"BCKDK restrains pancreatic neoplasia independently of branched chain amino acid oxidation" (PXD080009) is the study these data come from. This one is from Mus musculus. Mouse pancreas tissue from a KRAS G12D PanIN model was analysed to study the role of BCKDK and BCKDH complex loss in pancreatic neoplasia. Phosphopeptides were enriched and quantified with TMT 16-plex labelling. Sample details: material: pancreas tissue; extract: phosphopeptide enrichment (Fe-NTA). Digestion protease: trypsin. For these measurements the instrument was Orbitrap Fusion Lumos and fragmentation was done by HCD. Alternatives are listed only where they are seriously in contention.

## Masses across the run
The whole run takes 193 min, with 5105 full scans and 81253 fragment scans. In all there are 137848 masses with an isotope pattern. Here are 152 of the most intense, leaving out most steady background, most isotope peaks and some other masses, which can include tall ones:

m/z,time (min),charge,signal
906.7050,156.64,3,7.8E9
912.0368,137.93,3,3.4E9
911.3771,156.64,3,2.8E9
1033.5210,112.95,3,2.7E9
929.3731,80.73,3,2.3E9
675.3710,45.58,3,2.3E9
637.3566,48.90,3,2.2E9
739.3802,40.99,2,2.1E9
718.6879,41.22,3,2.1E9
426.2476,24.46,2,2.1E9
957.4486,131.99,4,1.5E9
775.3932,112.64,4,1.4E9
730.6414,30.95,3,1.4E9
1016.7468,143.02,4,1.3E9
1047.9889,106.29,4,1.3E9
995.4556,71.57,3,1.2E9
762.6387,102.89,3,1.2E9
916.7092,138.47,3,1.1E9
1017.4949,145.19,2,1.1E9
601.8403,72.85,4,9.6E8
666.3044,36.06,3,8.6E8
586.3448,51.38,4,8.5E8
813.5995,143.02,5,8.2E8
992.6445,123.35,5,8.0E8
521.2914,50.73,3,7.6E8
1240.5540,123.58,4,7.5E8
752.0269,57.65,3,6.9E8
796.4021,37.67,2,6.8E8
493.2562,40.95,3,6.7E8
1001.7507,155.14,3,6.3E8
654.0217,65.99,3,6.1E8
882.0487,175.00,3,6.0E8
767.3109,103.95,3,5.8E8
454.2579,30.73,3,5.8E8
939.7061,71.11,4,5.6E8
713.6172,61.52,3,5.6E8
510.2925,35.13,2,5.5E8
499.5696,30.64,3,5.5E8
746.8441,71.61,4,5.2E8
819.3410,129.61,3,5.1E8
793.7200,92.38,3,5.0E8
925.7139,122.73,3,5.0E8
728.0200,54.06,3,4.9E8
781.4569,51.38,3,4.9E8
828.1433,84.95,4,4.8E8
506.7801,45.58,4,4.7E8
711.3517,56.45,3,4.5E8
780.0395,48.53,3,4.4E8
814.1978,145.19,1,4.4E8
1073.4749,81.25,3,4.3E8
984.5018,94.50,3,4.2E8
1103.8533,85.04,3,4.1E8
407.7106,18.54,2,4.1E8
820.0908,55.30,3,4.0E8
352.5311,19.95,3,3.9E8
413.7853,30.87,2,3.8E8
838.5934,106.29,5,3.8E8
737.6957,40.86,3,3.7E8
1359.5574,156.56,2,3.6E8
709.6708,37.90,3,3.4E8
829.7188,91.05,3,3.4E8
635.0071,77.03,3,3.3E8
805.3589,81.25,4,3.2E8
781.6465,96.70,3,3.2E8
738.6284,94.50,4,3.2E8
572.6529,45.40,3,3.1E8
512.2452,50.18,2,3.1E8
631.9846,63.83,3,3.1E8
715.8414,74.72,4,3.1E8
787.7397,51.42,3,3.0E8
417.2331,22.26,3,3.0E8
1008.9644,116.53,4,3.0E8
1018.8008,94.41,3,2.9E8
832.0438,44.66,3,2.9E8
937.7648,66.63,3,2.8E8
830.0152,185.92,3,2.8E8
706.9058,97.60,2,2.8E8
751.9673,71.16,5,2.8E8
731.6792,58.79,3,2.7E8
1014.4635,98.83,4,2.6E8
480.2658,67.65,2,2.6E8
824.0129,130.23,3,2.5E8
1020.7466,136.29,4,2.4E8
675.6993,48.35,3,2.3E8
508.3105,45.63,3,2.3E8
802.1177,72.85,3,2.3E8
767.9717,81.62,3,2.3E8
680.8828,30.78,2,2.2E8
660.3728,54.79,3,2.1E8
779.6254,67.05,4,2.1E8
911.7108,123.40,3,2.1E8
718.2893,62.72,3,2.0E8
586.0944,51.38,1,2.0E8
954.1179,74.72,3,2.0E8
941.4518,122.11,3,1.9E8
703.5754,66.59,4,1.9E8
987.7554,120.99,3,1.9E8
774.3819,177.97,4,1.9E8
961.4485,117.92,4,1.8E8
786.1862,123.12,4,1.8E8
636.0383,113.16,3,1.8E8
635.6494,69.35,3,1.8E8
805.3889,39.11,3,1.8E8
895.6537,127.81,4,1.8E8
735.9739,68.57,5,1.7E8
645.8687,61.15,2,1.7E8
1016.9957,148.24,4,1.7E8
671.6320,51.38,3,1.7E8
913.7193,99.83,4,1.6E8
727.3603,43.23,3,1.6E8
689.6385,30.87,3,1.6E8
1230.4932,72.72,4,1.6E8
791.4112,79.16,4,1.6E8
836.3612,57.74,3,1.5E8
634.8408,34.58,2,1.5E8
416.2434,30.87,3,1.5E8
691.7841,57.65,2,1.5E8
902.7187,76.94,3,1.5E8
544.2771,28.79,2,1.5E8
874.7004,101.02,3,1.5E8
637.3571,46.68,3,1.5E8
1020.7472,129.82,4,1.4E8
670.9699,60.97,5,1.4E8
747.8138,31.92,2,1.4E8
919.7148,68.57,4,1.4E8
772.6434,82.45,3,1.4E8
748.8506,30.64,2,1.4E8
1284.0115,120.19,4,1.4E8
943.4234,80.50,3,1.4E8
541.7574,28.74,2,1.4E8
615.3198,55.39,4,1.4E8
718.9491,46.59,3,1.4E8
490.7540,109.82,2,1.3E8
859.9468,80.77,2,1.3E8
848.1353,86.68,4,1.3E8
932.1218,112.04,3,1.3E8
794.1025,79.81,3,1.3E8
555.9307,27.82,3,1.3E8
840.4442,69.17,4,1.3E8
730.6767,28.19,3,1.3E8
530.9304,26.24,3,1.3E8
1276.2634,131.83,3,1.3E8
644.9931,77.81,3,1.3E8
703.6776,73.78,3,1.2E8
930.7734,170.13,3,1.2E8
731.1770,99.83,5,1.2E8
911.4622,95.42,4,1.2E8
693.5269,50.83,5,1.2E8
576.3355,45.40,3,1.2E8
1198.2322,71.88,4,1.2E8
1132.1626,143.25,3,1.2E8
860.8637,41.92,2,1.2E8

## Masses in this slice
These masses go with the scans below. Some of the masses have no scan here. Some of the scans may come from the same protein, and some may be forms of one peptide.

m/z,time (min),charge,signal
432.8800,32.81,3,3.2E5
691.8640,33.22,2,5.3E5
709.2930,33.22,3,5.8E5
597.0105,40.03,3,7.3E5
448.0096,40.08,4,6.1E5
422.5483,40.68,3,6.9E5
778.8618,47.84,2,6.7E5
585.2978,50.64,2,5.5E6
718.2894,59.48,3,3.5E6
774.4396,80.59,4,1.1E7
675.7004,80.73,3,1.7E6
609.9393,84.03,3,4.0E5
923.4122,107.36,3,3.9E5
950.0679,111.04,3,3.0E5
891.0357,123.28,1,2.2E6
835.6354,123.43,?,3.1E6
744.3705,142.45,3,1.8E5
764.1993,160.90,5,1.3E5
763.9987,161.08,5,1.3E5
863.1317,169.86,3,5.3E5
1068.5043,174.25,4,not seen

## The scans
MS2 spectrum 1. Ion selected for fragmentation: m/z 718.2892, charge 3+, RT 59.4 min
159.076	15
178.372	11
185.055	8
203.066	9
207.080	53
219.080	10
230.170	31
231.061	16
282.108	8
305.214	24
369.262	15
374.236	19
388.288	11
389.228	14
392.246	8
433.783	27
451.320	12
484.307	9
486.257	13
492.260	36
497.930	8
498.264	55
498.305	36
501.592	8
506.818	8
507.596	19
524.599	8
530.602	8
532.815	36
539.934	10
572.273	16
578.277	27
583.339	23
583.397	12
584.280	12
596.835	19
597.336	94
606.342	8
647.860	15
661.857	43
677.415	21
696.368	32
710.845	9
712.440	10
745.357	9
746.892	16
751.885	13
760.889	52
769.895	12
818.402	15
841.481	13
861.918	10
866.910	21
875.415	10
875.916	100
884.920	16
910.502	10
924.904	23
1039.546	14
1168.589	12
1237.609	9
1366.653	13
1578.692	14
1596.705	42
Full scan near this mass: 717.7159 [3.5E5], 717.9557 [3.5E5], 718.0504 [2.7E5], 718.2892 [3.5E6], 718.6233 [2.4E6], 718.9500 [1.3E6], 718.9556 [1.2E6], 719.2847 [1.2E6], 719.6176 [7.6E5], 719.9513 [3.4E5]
Ions assigned: none
Proposed peptide: unassigned

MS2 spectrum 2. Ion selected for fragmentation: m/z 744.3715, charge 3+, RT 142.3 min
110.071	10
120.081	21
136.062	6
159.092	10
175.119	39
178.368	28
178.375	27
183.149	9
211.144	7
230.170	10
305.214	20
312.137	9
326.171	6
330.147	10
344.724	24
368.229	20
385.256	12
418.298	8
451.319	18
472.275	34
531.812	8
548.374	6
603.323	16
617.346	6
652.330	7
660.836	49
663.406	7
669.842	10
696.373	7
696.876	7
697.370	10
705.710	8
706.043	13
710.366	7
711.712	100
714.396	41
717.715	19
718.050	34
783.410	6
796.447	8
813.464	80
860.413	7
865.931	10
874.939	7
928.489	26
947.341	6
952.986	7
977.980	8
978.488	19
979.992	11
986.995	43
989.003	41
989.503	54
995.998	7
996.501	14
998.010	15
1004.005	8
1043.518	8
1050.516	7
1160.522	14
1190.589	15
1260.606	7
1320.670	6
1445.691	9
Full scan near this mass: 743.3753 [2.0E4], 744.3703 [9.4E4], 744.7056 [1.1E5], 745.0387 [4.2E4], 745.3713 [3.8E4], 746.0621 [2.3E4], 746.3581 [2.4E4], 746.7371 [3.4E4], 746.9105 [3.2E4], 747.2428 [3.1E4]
Ions assigned: 711.71 precursor-98(3+); 813.46 y7; 660.84 b9-98(2+); 714.40 y6; 175.12 y1; 472.28 b6-98(2+); 928.49 y8; 344.72 b4(2+); 120.08 imm. F; 368.23 y3-17; 305.21 whole tag; 603.32 b8-98(2+); 1190.59 y10; 385.26 y3; 159.09 imm. W; 697.37 y6-17; 330.15 int. PMT; 1445.69 y12-98; 312.14 int. PMT-18; 183.15 int. PL-28; 1043.52 y9; 418.30 b1; 211.14 int. PL; 710.37 b10-98(2+); 874.94 b13-98(2+); 1320.67 b9-98; 617.35 y5
Proposed peptide: [TMTpro]-LGGRWS[Phospho]FDDVPMTPLR
Reliability: 0.99

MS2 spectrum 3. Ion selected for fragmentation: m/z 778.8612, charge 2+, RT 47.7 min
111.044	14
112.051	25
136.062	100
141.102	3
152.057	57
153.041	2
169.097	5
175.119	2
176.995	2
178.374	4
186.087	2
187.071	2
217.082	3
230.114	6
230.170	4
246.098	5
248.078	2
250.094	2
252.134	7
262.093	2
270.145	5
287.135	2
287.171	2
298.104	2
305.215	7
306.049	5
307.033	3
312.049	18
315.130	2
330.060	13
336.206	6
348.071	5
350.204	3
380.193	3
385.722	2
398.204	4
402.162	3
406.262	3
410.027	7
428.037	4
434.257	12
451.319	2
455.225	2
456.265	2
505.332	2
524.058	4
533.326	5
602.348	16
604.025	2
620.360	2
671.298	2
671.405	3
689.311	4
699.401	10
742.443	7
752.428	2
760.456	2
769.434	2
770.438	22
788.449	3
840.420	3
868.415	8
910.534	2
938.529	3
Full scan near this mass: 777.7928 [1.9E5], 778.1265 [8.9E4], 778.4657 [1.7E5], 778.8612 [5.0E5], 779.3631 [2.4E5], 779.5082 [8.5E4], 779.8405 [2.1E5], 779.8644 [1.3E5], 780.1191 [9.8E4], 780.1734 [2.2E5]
Ions assigned: 770.44 b5-98; 602.35 b3-98; 434.26 b1; 699.40 b4-98; 868.42 b5; 305.22 whole tag; 533.33 b2; 689.31 y7; 938.53 b7-98; 840.42 a5; 217.08 y2-18; 406.26 a1; 402.16 y4-18; 505.33 a2; 671.30 y7-18
Proposed peptide: [TMTpro]-EVS[Phospho]PAPATQGES
Reliability: 0.99

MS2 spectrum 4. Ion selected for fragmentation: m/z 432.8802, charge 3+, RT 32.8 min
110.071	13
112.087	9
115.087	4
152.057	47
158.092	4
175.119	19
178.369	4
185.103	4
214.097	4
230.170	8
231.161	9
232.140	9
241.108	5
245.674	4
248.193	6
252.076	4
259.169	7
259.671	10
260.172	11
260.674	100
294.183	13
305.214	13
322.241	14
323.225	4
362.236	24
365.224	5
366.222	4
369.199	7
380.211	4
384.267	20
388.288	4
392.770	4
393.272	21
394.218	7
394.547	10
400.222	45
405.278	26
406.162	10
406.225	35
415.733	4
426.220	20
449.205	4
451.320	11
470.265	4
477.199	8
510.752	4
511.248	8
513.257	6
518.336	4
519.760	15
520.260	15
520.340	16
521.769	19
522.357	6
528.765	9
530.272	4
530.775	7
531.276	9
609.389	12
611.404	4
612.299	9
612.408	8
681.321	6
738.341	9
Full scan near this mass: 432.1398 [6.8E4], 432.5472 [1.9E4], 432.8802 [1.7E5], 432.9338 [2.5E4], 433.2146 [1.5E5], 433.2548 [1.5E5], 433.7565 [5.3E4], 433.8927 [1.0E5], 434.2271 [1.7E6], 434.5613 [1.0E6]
Ions assigned: 400.22 precursor-98(3+); 426.22 y4; 175.12 y1; 294.18 b3-98(2+); 305.21 whole tag; 110.07 imm. H; 259.67 b2(2+); 612.30 y5; 231.16 b1(2+); 232.14 y2; 738.34 y7-98; 112.09 imm. R-17; 369.20 y3; 681.32 y6-98; 185.10 y3(2+); 415.73 b5-98(2+); 158.09 y1-17; 518.34 b2
Proposed peptide: [TMTpro]-RGS[Phospho]WGHGR
Reliability: 0.99

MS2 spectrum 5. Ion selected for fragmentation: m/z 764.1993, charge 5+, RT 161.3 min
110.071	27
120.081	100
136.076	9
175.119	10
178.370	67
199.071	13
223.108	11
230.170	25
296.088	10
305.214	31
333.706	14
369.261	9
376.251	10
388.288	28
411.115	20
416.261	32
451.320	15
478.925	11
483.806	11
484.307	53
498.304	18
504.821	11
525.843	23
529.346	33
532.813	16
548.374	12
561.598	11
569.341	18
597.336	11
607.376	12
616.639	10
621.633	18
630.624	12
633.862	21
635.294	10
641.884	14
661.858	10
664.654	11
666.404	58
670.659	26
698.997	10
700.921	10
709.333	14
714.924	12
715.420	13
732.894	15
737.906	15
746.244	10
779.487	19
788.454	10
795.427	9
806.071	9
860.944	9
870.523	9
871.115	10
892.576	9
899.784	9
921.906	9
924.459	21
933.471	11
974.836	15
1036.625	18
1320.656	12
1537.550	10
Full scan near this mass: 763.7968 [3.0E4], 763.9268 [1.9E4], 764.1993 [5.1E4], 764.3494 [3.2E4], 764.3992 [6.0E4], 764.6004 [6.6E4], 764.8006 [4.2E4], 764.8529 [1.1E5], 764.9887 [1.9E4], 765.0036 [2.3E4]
Ions assigned: 666.40 y6; 484.31 b3(2+); 529.35 y5; 416.26 y4; 305.21 whole tag; 110.07 imm. H; 924.46 b11-98(2+); 779.49 y7; 1036.63 y10; 737.91 b8-98(2+); 333.71 y6(2+); 175.12 y1; 892.58 y8; 870.52 y14(2+)
Proposed peptide: [TMTpro]-TEK[TMTpro]PPES[Phospho]DDEEMK[TMTpro]EAAGSLLHLAGIR as its M+1 isotope
Reliability: 0.85

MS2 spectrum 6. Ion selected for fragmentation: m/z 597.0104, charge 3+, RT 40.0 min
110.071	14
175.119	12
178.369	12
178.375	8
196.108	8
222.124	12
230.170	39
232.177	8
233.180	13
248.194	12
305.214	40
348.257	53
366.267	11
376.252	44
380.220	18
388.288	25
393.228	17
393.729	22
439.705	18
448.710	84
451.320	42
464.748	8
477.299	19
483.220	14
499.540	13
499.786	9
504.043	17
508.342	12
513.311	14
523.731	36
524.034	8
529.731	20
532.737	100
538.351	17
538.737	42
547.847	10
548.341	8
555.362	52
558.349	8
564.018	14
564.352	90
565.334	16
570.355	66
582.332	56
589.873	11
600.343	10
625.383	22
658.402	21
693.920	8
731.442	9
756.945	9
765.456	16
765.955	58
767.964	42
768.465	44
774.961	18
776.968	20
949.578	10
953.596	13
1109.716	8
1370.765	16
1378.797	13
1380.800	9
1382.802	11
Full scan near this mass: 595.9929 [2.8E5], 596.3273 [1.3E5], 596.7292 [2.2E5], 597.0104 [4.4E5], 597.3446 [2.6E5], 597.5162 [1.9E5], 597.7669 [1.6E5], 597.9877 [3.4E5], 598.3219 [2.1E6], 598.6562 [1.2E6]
Ions assigned: 564.35 precursor-98(3+); 582.33 b3-98; 348.26 a1; 555.36 y4(2+); 376.25 b1; 451.32 y1; 305.21 whole tag; 658.40 y6-98(2+); 110.07 imm. H; 513.31 b2; 589.87 y5-98(2+); 1109.72 y4
Proposed peptide: [TMTpro]-AHS[Phospho]PEK[TMTpro]K[TMTpro]
Reliability: 0.98

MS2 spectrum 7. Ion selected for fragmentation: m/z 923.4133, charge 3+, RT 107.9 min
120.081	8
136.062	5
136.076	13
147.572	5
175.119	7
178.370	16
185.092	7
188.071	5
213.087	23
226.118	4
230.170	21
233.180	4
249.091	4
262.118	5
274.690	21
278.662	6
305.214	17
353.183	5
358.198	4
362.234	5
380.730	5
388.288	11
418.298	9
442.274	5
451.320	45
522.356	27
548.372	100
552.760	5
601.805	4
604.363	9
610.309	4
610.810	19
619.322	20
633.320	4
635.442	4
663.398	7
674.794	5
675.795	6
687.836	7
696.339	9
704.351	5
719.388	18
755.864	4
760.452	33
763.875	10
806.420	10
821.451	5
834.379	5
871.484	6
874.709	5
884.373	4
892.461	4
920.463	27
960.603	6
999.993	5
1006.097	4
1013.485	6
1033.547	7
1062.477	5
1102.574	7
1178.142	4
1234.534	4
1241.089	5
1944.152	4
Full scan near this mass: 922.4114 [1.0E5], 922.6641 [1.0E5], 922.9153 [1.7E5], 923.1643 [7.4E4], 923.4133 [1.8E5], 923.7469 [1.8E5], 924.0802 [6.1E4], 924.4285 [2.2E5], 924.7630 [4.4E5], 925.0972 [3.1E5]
Ions assigned: 548.37 y2; 451.32 y1; 760.45 y4; 920.46 b6; 213.09 int. PD; 274.69 y2(2+); 719.39 b4; 305.21 whole tag; 136.08 imm. Y; 806.42 b5; 604.36 b3; 185.09 int. PD-28; 1102.57 b8-98; 1033.55 b7; 663.40 y3; 871.48 y5-18; 380.73 y4(2+); 362.23 b1
Proposed peptide: [TMTpro]-GLEDSNIS[Phospho]YGS[Phospho]YEEPDPK[TMTpro]
Reliability: 0.60
Alternatives: [TMTpro]-GLEDSNIS[Phospho]YGSY[Phospho]EEPDPK[TMTpro], 0.30
The peaks do not settle the modification site.

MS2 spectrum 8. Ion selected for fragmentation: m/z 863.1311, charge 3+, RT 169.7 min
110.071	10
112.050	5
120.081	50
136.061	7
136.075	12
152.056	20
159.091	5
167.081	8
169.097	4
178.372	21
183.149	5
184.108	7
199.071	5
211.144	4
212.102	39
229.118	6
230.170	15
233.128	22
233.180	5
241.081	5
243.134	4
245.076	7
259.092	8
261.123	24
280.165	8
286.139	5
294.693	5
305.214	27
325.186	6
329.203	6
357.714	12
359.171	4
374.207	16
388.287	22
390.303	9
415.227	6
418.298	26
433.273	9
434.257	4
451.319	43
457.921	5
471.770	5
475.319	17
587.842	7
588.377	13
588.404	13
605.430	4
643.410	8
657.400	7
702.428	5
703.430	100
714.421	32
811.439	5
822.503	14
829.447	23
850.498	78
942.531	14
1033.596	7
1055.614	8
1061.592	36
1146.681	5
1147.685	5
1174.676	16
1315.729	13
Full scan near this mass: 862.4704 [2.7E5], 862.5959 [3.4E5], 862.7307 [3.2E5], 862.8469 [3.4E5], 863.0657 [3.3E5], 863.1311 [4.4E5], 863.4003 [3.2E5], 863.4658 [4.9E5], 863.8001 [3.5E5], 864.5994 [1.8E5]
Ions assigned: 703.43 b4; 850.50 b5; 120.08 imm. F; 451.32 y1; 212.10 int. PN; 1061.59 b7; 714.42 y4-98; 305.21 whole tag; 418.30 b1; 261.12 int. PY; 829.45 y5-98; 233.13 int. PY-28; 475.32 b2; 374.21 int. LPY; 1174.68 b8; 822.50 a5; 942.53 y6-98; 588.40 b3; 588.38 y2; 1315.73 y9-98; 357.71 y4-98(2+); 136.08 imm. Y; 110.07 imm. H; 390.30 a1; 1055.61 y7-98; 1033.60 a7; 184.11 int. PN-28; 657.40 y3-98; 415.23 y5-98(2+); 325.19 int. PNL; 229.12 int. LD; 329.20 y3-98(2+); 294.69 y2(2+); 471.77 y6-98(2+); 183.15 int. LP-28; 1147.69 a8 13C; 1146.68 a8; 286.14 int. GLD; 211.14 int. LP; 359.17 int. FPN
Proposed peptide: [TMTpro]-LGLDFPNLPYLIDGS[Phospho]HK[TMTpro]
Reliability: 0.99

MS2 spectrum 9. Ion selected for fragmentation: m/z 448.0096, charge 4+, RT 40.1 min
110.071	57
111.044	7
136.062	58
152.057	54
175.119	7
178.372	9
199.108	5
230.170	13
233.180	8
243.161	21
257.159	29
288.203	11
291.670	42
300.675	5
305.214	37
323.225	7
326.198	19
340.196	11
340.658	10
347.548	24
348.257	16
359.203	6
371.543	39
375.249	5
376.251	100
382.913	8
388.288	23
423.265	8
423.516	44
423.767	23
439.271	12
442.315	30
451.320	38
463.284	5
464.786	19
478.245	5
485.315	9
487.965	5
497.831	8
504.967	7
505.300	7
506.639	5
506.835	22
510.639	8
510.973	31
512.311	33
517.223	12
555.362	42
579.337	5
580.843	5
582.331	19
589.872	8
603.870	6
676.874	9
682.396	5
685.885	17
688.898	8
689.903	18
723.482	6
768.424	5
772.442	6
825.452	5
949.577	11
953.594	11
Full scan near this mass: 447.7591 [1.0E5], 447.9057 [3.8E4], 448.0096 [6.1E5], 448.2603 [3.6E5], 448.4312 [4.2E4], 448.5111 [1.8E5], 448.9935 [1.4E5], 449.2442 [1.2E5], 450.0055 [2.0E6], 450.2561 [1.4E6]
Same neutral mass as scan 6, in a different charge state and at about the same time. Shared peaks include that scan's b1, y1 and y4(2+).
Ions assigned: 376.25 b1; 110.07 imm. H; 423.52 precursor-98(4+); 291.67 b3-98(2+); 555.36 y4(2+); 451.32 y1; 305.21 whole tag; 442.32 y2(2+); 257.16 b2(2+); 423.77 precursor-98(4+) 13C; 506.84 y3(2+); 582.33 b3-98; 348.26 a1; 340.20 b4-98(2+); 340.66 b3(2+); 485.32 a2; 497.83 y3-18(2+); 589.87 y5-98(2+)
Proposed peptide: [TMTpro]-AHS[Phospho]PEK[TMTpro]K[TMTpro]
Reliability: 0.99

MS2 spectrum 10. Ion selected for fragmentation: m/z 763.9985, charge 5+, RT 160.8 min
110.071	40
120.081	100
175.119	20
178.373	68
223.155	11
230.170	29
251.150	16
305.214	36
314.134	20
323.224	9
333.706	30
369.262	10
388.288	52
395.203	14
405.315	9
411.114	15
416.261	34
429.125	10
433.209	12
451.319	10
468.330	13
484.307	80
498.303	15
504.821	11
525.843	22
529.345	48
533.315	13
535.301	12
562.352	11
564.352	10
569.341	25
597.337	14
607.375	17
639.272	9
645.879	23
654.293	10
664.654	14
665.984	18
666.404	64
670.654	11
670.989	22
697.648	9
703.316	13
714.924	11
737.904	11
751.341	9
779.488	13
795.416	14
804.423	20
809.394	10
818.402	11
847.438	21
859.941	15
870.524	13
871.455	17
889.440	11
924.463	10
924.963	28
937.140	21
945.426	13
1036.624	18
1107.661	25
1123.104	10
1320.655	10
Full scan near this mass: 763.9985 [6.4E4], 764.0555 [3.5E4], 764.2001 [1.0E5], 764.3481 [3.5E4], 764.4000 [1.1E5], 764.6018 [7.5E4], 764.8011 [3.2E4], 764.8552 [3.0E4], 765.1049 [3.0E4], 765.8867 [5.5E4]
Ions assigned: 484.31 b3(2+); 666.40 y6; 529.35 y5; 110.07 imm. H; 305.21 whole tag; 416.26 y4; 333.71 y6(2+); 1107.66 y11; 645.88 b6(2+); 175.12 y1; 1036.62 y10; 859.94 b10-98(2+); 795.42 b9-98(2+); 779.49 y7; 870.52 y14(2+); 535.30 b2; 737.90 b8-98(2+); 924.46 b11-98(2+)
Proposed peptide: [TMTpro]-TEK[TMTpro]PPES[Phospho]DDEEMK[TMTpro]EAAGSLLHLAGIR
Reliability: 0.99

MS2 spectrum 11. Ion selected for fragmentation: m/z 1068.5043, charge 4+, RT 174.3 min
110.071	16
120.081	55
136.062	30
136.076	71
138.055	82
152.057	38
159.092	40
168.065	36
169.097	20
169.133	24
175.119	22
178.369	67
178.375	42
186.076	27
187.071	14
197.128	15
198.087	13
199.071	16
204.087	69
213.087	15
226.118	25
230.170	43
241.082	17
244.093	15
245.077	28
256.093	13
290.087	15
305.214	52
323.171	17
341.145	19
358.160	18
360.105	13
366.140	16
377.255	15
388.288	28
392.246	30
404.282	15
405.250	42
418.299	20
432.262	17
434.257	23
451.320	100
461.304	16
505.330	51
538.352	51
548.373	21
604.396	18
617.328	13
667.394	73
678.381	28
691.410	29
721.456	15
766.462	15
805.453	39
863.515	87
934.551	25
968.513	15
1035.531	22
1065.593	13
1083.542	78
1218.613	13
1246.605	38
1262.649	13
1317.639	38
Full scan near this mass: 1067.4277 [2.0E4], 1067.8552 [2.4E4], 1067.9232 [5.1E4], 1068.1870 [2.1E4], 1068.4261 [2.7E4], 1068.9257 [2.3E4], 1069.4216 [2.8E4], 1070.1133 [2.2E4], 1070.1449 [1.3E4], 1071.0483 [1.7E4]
Ions assigned: 451.32 y1; 863.52 y5; 1083.54 b6; 667.39 y3; 136.08 imm. Y; 305.21 whole tag; 505.33 b2; 538.35 y2; 405.25 int. PPPL; 159.09 imm. W; 805.45 b4; 1246.61 b7; 1317.64 b8; 392.25 b1; 691.41 b3; 245.08 int. DE; 934.55 y6; 169.13 int. PV-28; 169.10 int. AP; 341.15 int. PDQ; 358.16 int. DEI; 432.26 y5(2+); 244.09 int. DQ; 197.13 int. PV; 213.09 int. PD; 968.51 b5; 766.46 y4; 617.33 int. PPPLPD; 360.11 int. DDE; 1065.59 y7; 1218.61 a7
Proposed peptide: [TMTpro]-SLWNYDYAPPPLPDQC[Carbamidomethyl]LS[Phospho]DDEITMMAPVESK[TMTpro]
Reliability: 0.60
Alternatives: [TMTpro]-SLWNYDYAPPPLPDQC[Carbamidomethyl]LSDDEIT[Phospho]MMAPVESK[TMTpro], 0.35
The peaks do not settle the modification site.

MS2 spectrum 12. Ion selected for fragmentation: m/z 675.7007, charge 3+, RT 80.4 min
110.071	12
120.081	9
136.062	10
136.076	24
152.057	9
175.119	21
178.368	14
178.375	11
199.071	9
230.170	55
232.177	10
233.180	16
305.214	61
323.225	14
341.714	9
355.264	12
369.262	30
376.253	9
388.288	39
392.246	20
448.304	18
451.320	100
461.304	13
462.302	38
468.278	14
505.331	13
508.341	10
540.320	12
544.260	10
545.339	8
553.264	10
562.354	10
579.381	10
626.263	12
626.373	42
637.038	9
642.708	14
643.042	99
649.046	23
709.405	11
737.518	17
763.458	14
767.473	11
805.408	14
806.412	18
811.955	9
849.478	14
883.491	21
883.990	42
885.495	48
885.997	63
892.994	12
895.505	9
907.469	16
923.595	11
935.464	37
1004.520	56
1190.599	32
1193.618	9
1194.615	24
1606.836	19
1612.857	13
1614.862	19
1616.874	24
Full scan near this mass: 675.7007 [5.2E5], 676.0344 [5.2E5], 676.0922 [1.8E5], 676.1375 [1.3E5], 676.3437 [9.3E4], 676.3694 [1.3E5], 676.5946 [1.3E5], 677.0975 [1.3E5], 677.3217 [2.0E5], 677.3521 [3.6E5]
Ions assigned: 451.32 y1; 643.04 precursor-98(3+); 305.21 whole tag; 1004.52 y6-98; 462.30 b2(2+); 1190.60 y7-98; 369.26 b1(2+); 737.52 b1; 907.47 y5-98; 709.41 y3; 923.60 b2; 562.35 y2-18; 545.34 b4-98(2+)
Proposed peptide: [TMTpro]-K[TMTpro]WPS[Phospho]EEEK[TMTpro]
Reliability: 0.99

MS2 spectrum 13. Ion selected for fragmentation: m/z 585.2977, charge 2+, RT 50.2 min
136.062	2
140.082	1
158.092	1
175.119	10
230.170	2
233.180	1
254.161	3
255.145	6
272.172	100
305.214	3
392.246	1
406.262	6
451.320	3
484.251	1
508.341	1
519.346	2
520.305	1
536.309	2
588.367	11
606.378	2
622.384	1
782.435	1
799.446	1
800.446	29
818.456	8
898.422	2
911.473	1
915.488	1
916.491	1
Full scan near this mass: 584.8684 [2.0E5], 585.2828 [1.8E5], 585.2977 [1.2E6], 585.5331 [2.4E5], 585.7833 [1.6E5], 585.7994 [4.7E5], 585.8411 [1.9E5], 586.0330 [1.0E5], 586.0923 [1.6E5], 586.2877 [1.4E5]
Ions assigned: 272.17 y2; 800.45 b5-98; 588.37 b3-98; 175.12 y1; 406.26 b1; 255.15 y2-17; 305.21 whole tag; 254.16 y2-18; 519.35 b2; 536.31 precursor-98(2+); 898.42 b5; 484.25 y4; 158.09 y1-17
Proposed peptide: [TMTpro]-TLS[Phospho]PDPR
Reliability: 0.99

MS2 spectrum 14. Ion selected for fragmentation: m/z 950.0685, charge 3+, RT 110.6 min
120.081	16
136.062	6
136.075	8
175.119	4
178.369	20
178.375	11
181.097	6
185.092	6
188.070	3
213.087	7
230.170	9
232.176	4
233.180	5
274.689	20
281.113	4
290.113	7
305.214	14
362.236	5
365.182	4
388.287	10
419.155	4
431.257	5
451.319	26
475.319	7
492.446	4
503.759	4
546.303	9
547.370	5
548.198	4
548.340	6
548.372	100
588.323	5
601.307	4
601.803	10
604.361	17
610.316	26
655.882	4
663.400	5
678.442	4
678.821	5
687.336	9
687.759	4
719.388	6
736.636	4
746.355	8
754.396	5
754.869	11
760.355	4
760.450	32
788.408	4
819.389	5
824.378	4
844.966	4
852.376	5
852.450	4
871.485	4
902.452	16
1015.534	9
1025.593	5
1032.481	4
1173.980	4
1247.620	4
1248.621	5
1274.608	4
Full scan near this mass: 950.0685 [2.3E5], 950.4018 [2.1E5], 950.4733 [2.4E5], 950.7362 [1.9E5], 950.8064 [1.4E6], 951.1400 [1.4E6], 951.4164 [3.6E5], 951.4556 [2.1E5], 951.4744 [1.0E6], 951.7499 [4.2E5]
Ions assigned: 548.37 y2; 760.45 y4; 451.32 y1; 274.69 y2(2+); 604.36 b3; 902.45 b6-98; 305.21 whole tag; 1015.53 b7-98; 136.08 imm. Y; 475.32 b2; 213.09 int. PD; 719.39 b4; 185.09 int. PD-28; 663.40 y3; 362.24 b1; 871.49 y5-18; 788.41 b5-98
Proposed peptide: [TMTpro]-GLEDS[Phospho]NIS[Phospho]YGS[Phospho]YEEPDPK[TMTpro]
Reliability: 0.50
Alternatives: [TMTpro]-GLEDS[Phospho]NIS[Phospho]YGSY[Phospho]EEPDPK[TMTpro], 0.10; [TMTpro]-GLEDS[Phospho]NISY[Phospho]GS[Phospho]YEEPDPK[TMTpro], 0.10; [TMTpro]-GLEDS[Phospho]NIS[Phospho]Y[Phospho]GSYEEPDPK[TMTpro], 0.10
The peaks do not settle the modification site.

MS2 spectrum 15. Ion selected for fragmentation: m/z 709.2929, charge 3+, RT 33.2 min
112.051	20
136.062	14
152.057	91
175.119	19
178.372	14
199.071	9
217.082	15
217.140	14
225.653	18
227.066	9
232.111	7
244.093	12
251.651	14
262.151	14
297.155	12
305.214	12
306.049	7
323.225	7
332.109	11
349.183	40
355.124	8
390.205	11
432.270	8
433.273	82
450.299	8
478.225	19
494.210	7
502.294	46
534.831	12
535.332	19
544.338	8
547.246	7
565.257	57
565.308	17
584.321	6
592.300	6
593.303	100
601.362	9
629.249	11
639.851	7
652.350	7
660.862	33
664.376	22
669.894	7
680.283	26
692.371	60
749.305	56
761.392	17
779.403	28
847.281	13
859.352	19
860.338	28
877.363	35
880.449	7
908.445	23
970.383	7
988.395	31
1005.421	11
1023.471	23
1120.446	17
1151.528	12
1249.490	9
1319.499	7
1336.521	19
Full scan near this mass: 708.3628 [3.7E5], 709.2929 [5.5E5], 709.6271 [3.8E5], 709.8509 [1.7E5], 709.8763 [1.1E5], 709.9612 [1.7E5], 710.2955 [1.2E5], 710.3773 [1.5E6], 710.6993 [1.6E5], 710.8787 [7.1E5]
Ions assigned: 593.30 b2; 433.27 b1; 692.37 b3; 565.26 y5; 749.31 y7-98; 349.18 y3; 877.36 y8-98; 779.40 b4; 680.28 y6; 1023.47 b6; 908.45 b5; 664.38 a3; 175.12 y1; 478.23 y4; 1336.52 y12-98; 565.31 a2; 1120.45 y10-98; 761.39 b4-18; 217.08 int. SE; 262.15 y2; 847.28 y7; 305.21 whole tag; 1151.53 b7; 244.09 int. DQ; 332.11 int. SED; 1005.42 y9-98; 199.07 int. SE-18; 1249.49 y11-98; 547.25 y5-18; 880.45 a5
Proposed peptide: [TMTpro]-QC[Carbamidomethyl]VSEDQQS[Phospho]DSESSR
Reliability: 0.99

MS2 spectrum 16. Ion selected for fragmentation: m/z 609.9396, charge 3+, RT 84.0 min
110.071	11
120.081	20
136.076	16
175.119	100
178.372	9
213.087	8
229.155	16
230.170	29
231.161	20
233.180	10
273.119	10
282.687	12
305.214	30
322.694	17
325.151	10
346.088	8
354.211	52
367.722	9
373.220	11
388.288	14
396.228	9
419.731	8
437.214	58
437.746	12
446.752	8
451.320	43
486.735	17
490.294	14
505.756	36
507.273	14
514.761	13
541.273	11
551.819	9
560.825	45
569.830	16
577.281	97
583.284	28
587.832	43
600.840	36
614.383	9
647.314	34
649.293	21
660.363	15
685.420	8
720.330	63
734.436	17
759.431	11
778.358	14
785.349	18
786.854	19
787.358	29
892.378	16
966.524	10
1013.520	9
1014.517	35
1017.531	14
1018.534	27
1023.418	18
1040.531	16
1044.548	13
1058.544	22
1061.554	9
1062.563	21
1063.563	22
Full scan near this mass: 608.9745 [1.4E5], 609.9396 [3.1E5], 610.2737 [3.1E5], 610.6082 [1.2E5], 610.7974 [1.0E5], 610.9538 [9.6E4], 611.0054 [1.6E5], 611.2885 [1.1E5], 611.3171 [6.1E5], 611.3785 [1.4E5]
Ions assigned: 175.12 y1; 577.28 precursor-98(3+); 720.33 y6; 437.21 y3; 354.21 b3-98(2+); 505.76 b6-98(2+); 647.31 b9-98(2+); 305.21 whole tag; 649.29 y5; 231.16 b1(2+); 120.08 imm. F; 1023.42 y9; 136.08 imm. Y; 892.38 y8; 778.36 b11-98(2+); 541.27 b7-98(2+); 273.12 y2-17; 325.15 y5(2+); 213.09 int. PD; 419.73 b4-98(2+)
Proposed peptide: [TMTpro]-RYT[Phospho]MGDAPDFDR
Reliability: 0.99

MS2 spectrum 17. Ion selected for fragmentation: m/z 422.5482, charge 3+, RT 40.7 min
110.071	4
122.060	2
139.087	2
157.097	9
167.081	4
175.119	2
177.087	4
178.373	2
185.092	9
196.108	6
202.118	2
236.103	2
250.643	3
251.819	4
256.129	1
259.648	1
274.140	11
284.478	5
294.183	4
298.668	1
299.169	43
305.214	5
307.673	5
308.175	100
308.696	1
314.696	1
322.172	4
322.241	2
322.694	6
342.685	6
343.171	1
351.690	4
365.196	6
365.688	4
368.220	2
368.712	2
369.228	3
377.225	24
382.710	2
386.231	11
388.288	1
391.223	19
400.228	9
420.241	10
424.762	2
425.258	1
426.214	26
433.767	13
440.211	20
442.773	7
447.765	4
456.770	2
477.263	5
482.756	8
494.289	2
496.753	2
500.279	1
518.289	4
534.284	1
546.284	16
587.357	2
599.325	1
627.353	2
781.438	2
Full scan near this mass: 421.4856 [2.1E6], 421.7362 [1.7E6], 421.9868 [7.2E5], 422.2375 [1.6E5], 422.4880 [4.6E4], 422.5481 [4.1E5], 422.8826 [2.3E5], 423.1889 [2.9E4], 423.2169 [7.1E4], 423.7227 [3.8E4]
Ions assigned: 440.21 b5(2+); 391.22 b5-98(2+); 274.14 y3; 322.69 b4-98(2+); 305.21 whole tag; 177.09 y2; 294.18 b3-98(2+); 447.77 b6-98(2+); 110.07 imm. H; 781.44 b5-98; 587.36 b3-98; 496.75 b6(2+); 256.13 y3-18; 343.17 b3(2+)
Proposed peptide: [TMTpro]-RGS[Phospho]GHLPSA
Reliability: 0.99

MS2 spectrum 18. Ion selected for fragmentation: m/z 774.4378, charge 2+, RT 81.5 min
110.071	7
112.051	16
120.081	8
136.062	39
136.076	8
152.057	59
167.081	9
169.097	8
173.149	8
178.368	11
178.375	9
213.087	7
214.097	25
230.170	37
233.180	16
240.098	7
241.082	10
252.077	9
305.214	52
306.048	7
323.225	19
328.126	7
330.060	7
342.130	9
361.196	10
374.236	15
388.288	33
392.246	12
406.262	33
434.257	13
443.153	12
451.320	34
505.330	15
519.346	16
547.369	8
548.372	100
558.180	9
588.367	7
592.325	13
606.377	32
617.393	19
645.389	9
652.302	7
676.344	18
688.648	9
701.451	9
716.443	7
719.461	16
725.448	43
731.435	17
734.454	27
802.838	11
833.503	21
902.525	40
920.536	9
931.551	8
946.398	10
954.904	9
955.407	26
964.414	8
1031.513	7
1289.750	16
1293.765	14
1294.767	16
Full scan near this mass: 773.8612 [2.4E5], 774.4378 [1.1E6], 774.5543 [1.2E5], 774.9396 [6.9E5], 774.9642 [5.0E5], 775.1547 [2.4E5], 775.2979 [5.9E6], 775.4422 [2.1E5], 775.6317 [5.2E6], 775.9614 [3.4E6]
Ions assigned: 548.37 y2; 305.21 whole tag; 725.45 precursor-98(2+); 902.53 b6-98; 451.32 y1; 406.26 b1; 606.38 b3; 833.50 b5; 617.39 y3-98; 731.44 y4-98; 719.46 b4; 519.35 b2; 701.45 b4-18; 931.55 y6-98; 588.37 b3-18
Proposed peptide: [TMTpro]-TISINS[Phospho]PK[TMTpro]
Reliability: 0.99

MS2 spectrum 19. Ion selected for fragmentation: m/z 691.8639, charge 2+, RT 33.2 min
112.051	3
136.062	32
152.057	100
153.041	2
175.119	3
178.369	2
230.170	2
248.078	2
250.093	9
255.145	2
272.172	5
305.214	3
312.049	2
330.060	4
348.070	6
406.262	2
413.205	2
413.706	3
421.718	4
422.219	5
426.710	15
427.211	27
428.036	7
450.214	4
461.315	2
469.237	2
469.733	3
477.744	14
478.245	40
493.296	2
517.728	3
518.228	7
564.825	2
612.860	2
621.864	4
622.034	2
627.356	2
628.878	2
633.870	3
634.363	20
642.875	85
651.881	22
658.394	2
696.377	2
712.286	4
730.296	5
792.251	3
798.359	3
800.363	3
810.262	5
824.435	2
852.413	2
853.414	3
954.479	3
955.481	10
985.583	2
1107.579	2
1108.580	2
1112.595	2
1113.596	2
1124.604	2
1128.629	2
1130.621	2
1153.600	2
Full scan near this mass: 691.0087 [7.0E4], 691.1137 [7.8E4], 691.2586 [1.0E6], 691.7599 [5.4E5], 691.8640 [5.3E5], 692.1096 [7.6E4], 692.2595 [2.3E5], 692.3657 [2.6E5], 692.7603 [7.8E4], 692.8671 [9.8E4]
Ions assigned: 642.88 precursor-98(2+); 272.17 y2; 175.12 y1; 305.21 whole tag; 461.32 b1; 255.15 y2-17; 627.36 y5; 658.39 b3-98; 696.38 y6-98; 824.44 y7-98
Proposed peptide: [TMTpro]-RQS[Phospho]QNLPR
Reliability: 0.80

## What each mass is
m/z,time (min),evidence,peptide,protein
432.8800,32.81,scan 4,[TMTpro]-RGS[Phospho]WGHGR,Phrf1
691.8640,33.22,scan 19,[TMTpro]-RQS[Phospho]QNLPR (uncertain),"Cracr2b, if the peptide is right"
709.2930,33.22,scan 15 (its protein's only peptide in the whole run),[TMTpro]-QC[Carbamidomethyl]VSEDQQS[Phospho]DSESSR,Tcp11l2 (rests on one peptide)
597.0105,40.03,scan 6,[TMTpro]-AHS[Phospho]PEK[TMTpro]K[TMTpro],Phrf1
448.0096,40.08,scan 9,[TMTpro]-AHS[Phospho]PEK[TMTpro]K[TMTpro],Phrf1
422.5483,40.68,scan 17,[TMTpro]-RGS[Phospho]GHLPSA,Cracr2b
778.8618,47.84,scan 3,[TMTpro]-EVS[Phospho]PAPATQGES,Phrf1
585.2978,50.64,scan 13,[TMTpro]-TLS[Phospho]PDPR,Parn
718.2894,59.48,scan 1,unknown,-
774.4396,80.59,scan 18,[TMTpro]-TISINS[Phospho]PK[TMTpro],Phrf1
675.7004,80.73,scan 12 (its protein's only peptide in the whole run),[TMTpro]-K[TMTpro]WPS[Phospho]EEEK[TMTpro],Usp45 (rests on one peptide)
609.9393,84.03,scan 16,[TMTpro]-RYT[Phospho]MGDAPDFDR,Gstm1
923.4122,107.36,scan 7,[TMTpro]-GLEDSNIS[Phospho]YGS[Phospho]YEEPDPK[TMTpro] (site uncertain),Taf1
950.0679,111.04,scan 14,[TMTpro]-GLEDS[Phospho]NIS[Phospho]YGS[Phospho]YEEPDPK[TMTpro] (site uncertain),Taf1
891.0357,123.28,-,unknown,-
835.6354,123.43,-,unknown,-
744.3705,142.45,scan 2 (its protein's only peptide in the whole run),[TMTpro]-LGGRWS[Phospho]FDDVPMTPLR,Bccip (rests on one peptide)
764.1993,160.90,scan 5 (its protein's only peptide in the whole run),[TMTpro]-TEK[TMTpro]PPES[Phospho]DDEEMK[TMTpro]EAAGSLLHLAGIR as its M+1 isotope,Foxn3 (rests on one peptide)
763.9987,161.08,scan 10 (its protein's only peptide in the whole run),[TMTpro]-TEK[TMTpro]PPES[Phospho]DDEEMK[TMTpro]EAAGSLLHLAGIR,Foxn3 (rests on one peptide)
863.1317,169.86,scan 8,[TMTpro]-LGLDFPNLPYLIDGS[Phospho]HK[TMTpro],Gstm1 (or a close relative)
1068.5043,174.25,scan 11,[TMTpro]-SLWNYDYAPPPLPDQC[Carbamidomethyl]LS[Phospho]DDEITMMAPVESK[TMTpro] (site uncertain),Taf1

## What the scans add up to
- Scans 3, 4, 6, 9 and 18: 4 peptides of PHD and RING finger domain-containing protein 1 (Phrf1, A6H619). These scans cover residues 862-869, 1090-1097, 1188-1194 and 1199-1210 of its 1682 residues.
- Scans 7, 11 and 14: 2 peptides of Transcription initiation factor TFIID subunit 1 (Taf1, Q80UV9). These scans cover residues 311-341 and 1813-1830 of its 1891 residues.
- Scans 8 and 16: 2 peptides of Glutathione S-transferase Mu 1 (Gstm1, P10649). These scans cover residues 32-43 and 53-69 of its 218 residues. 1 of the peptides could also come from a close relative.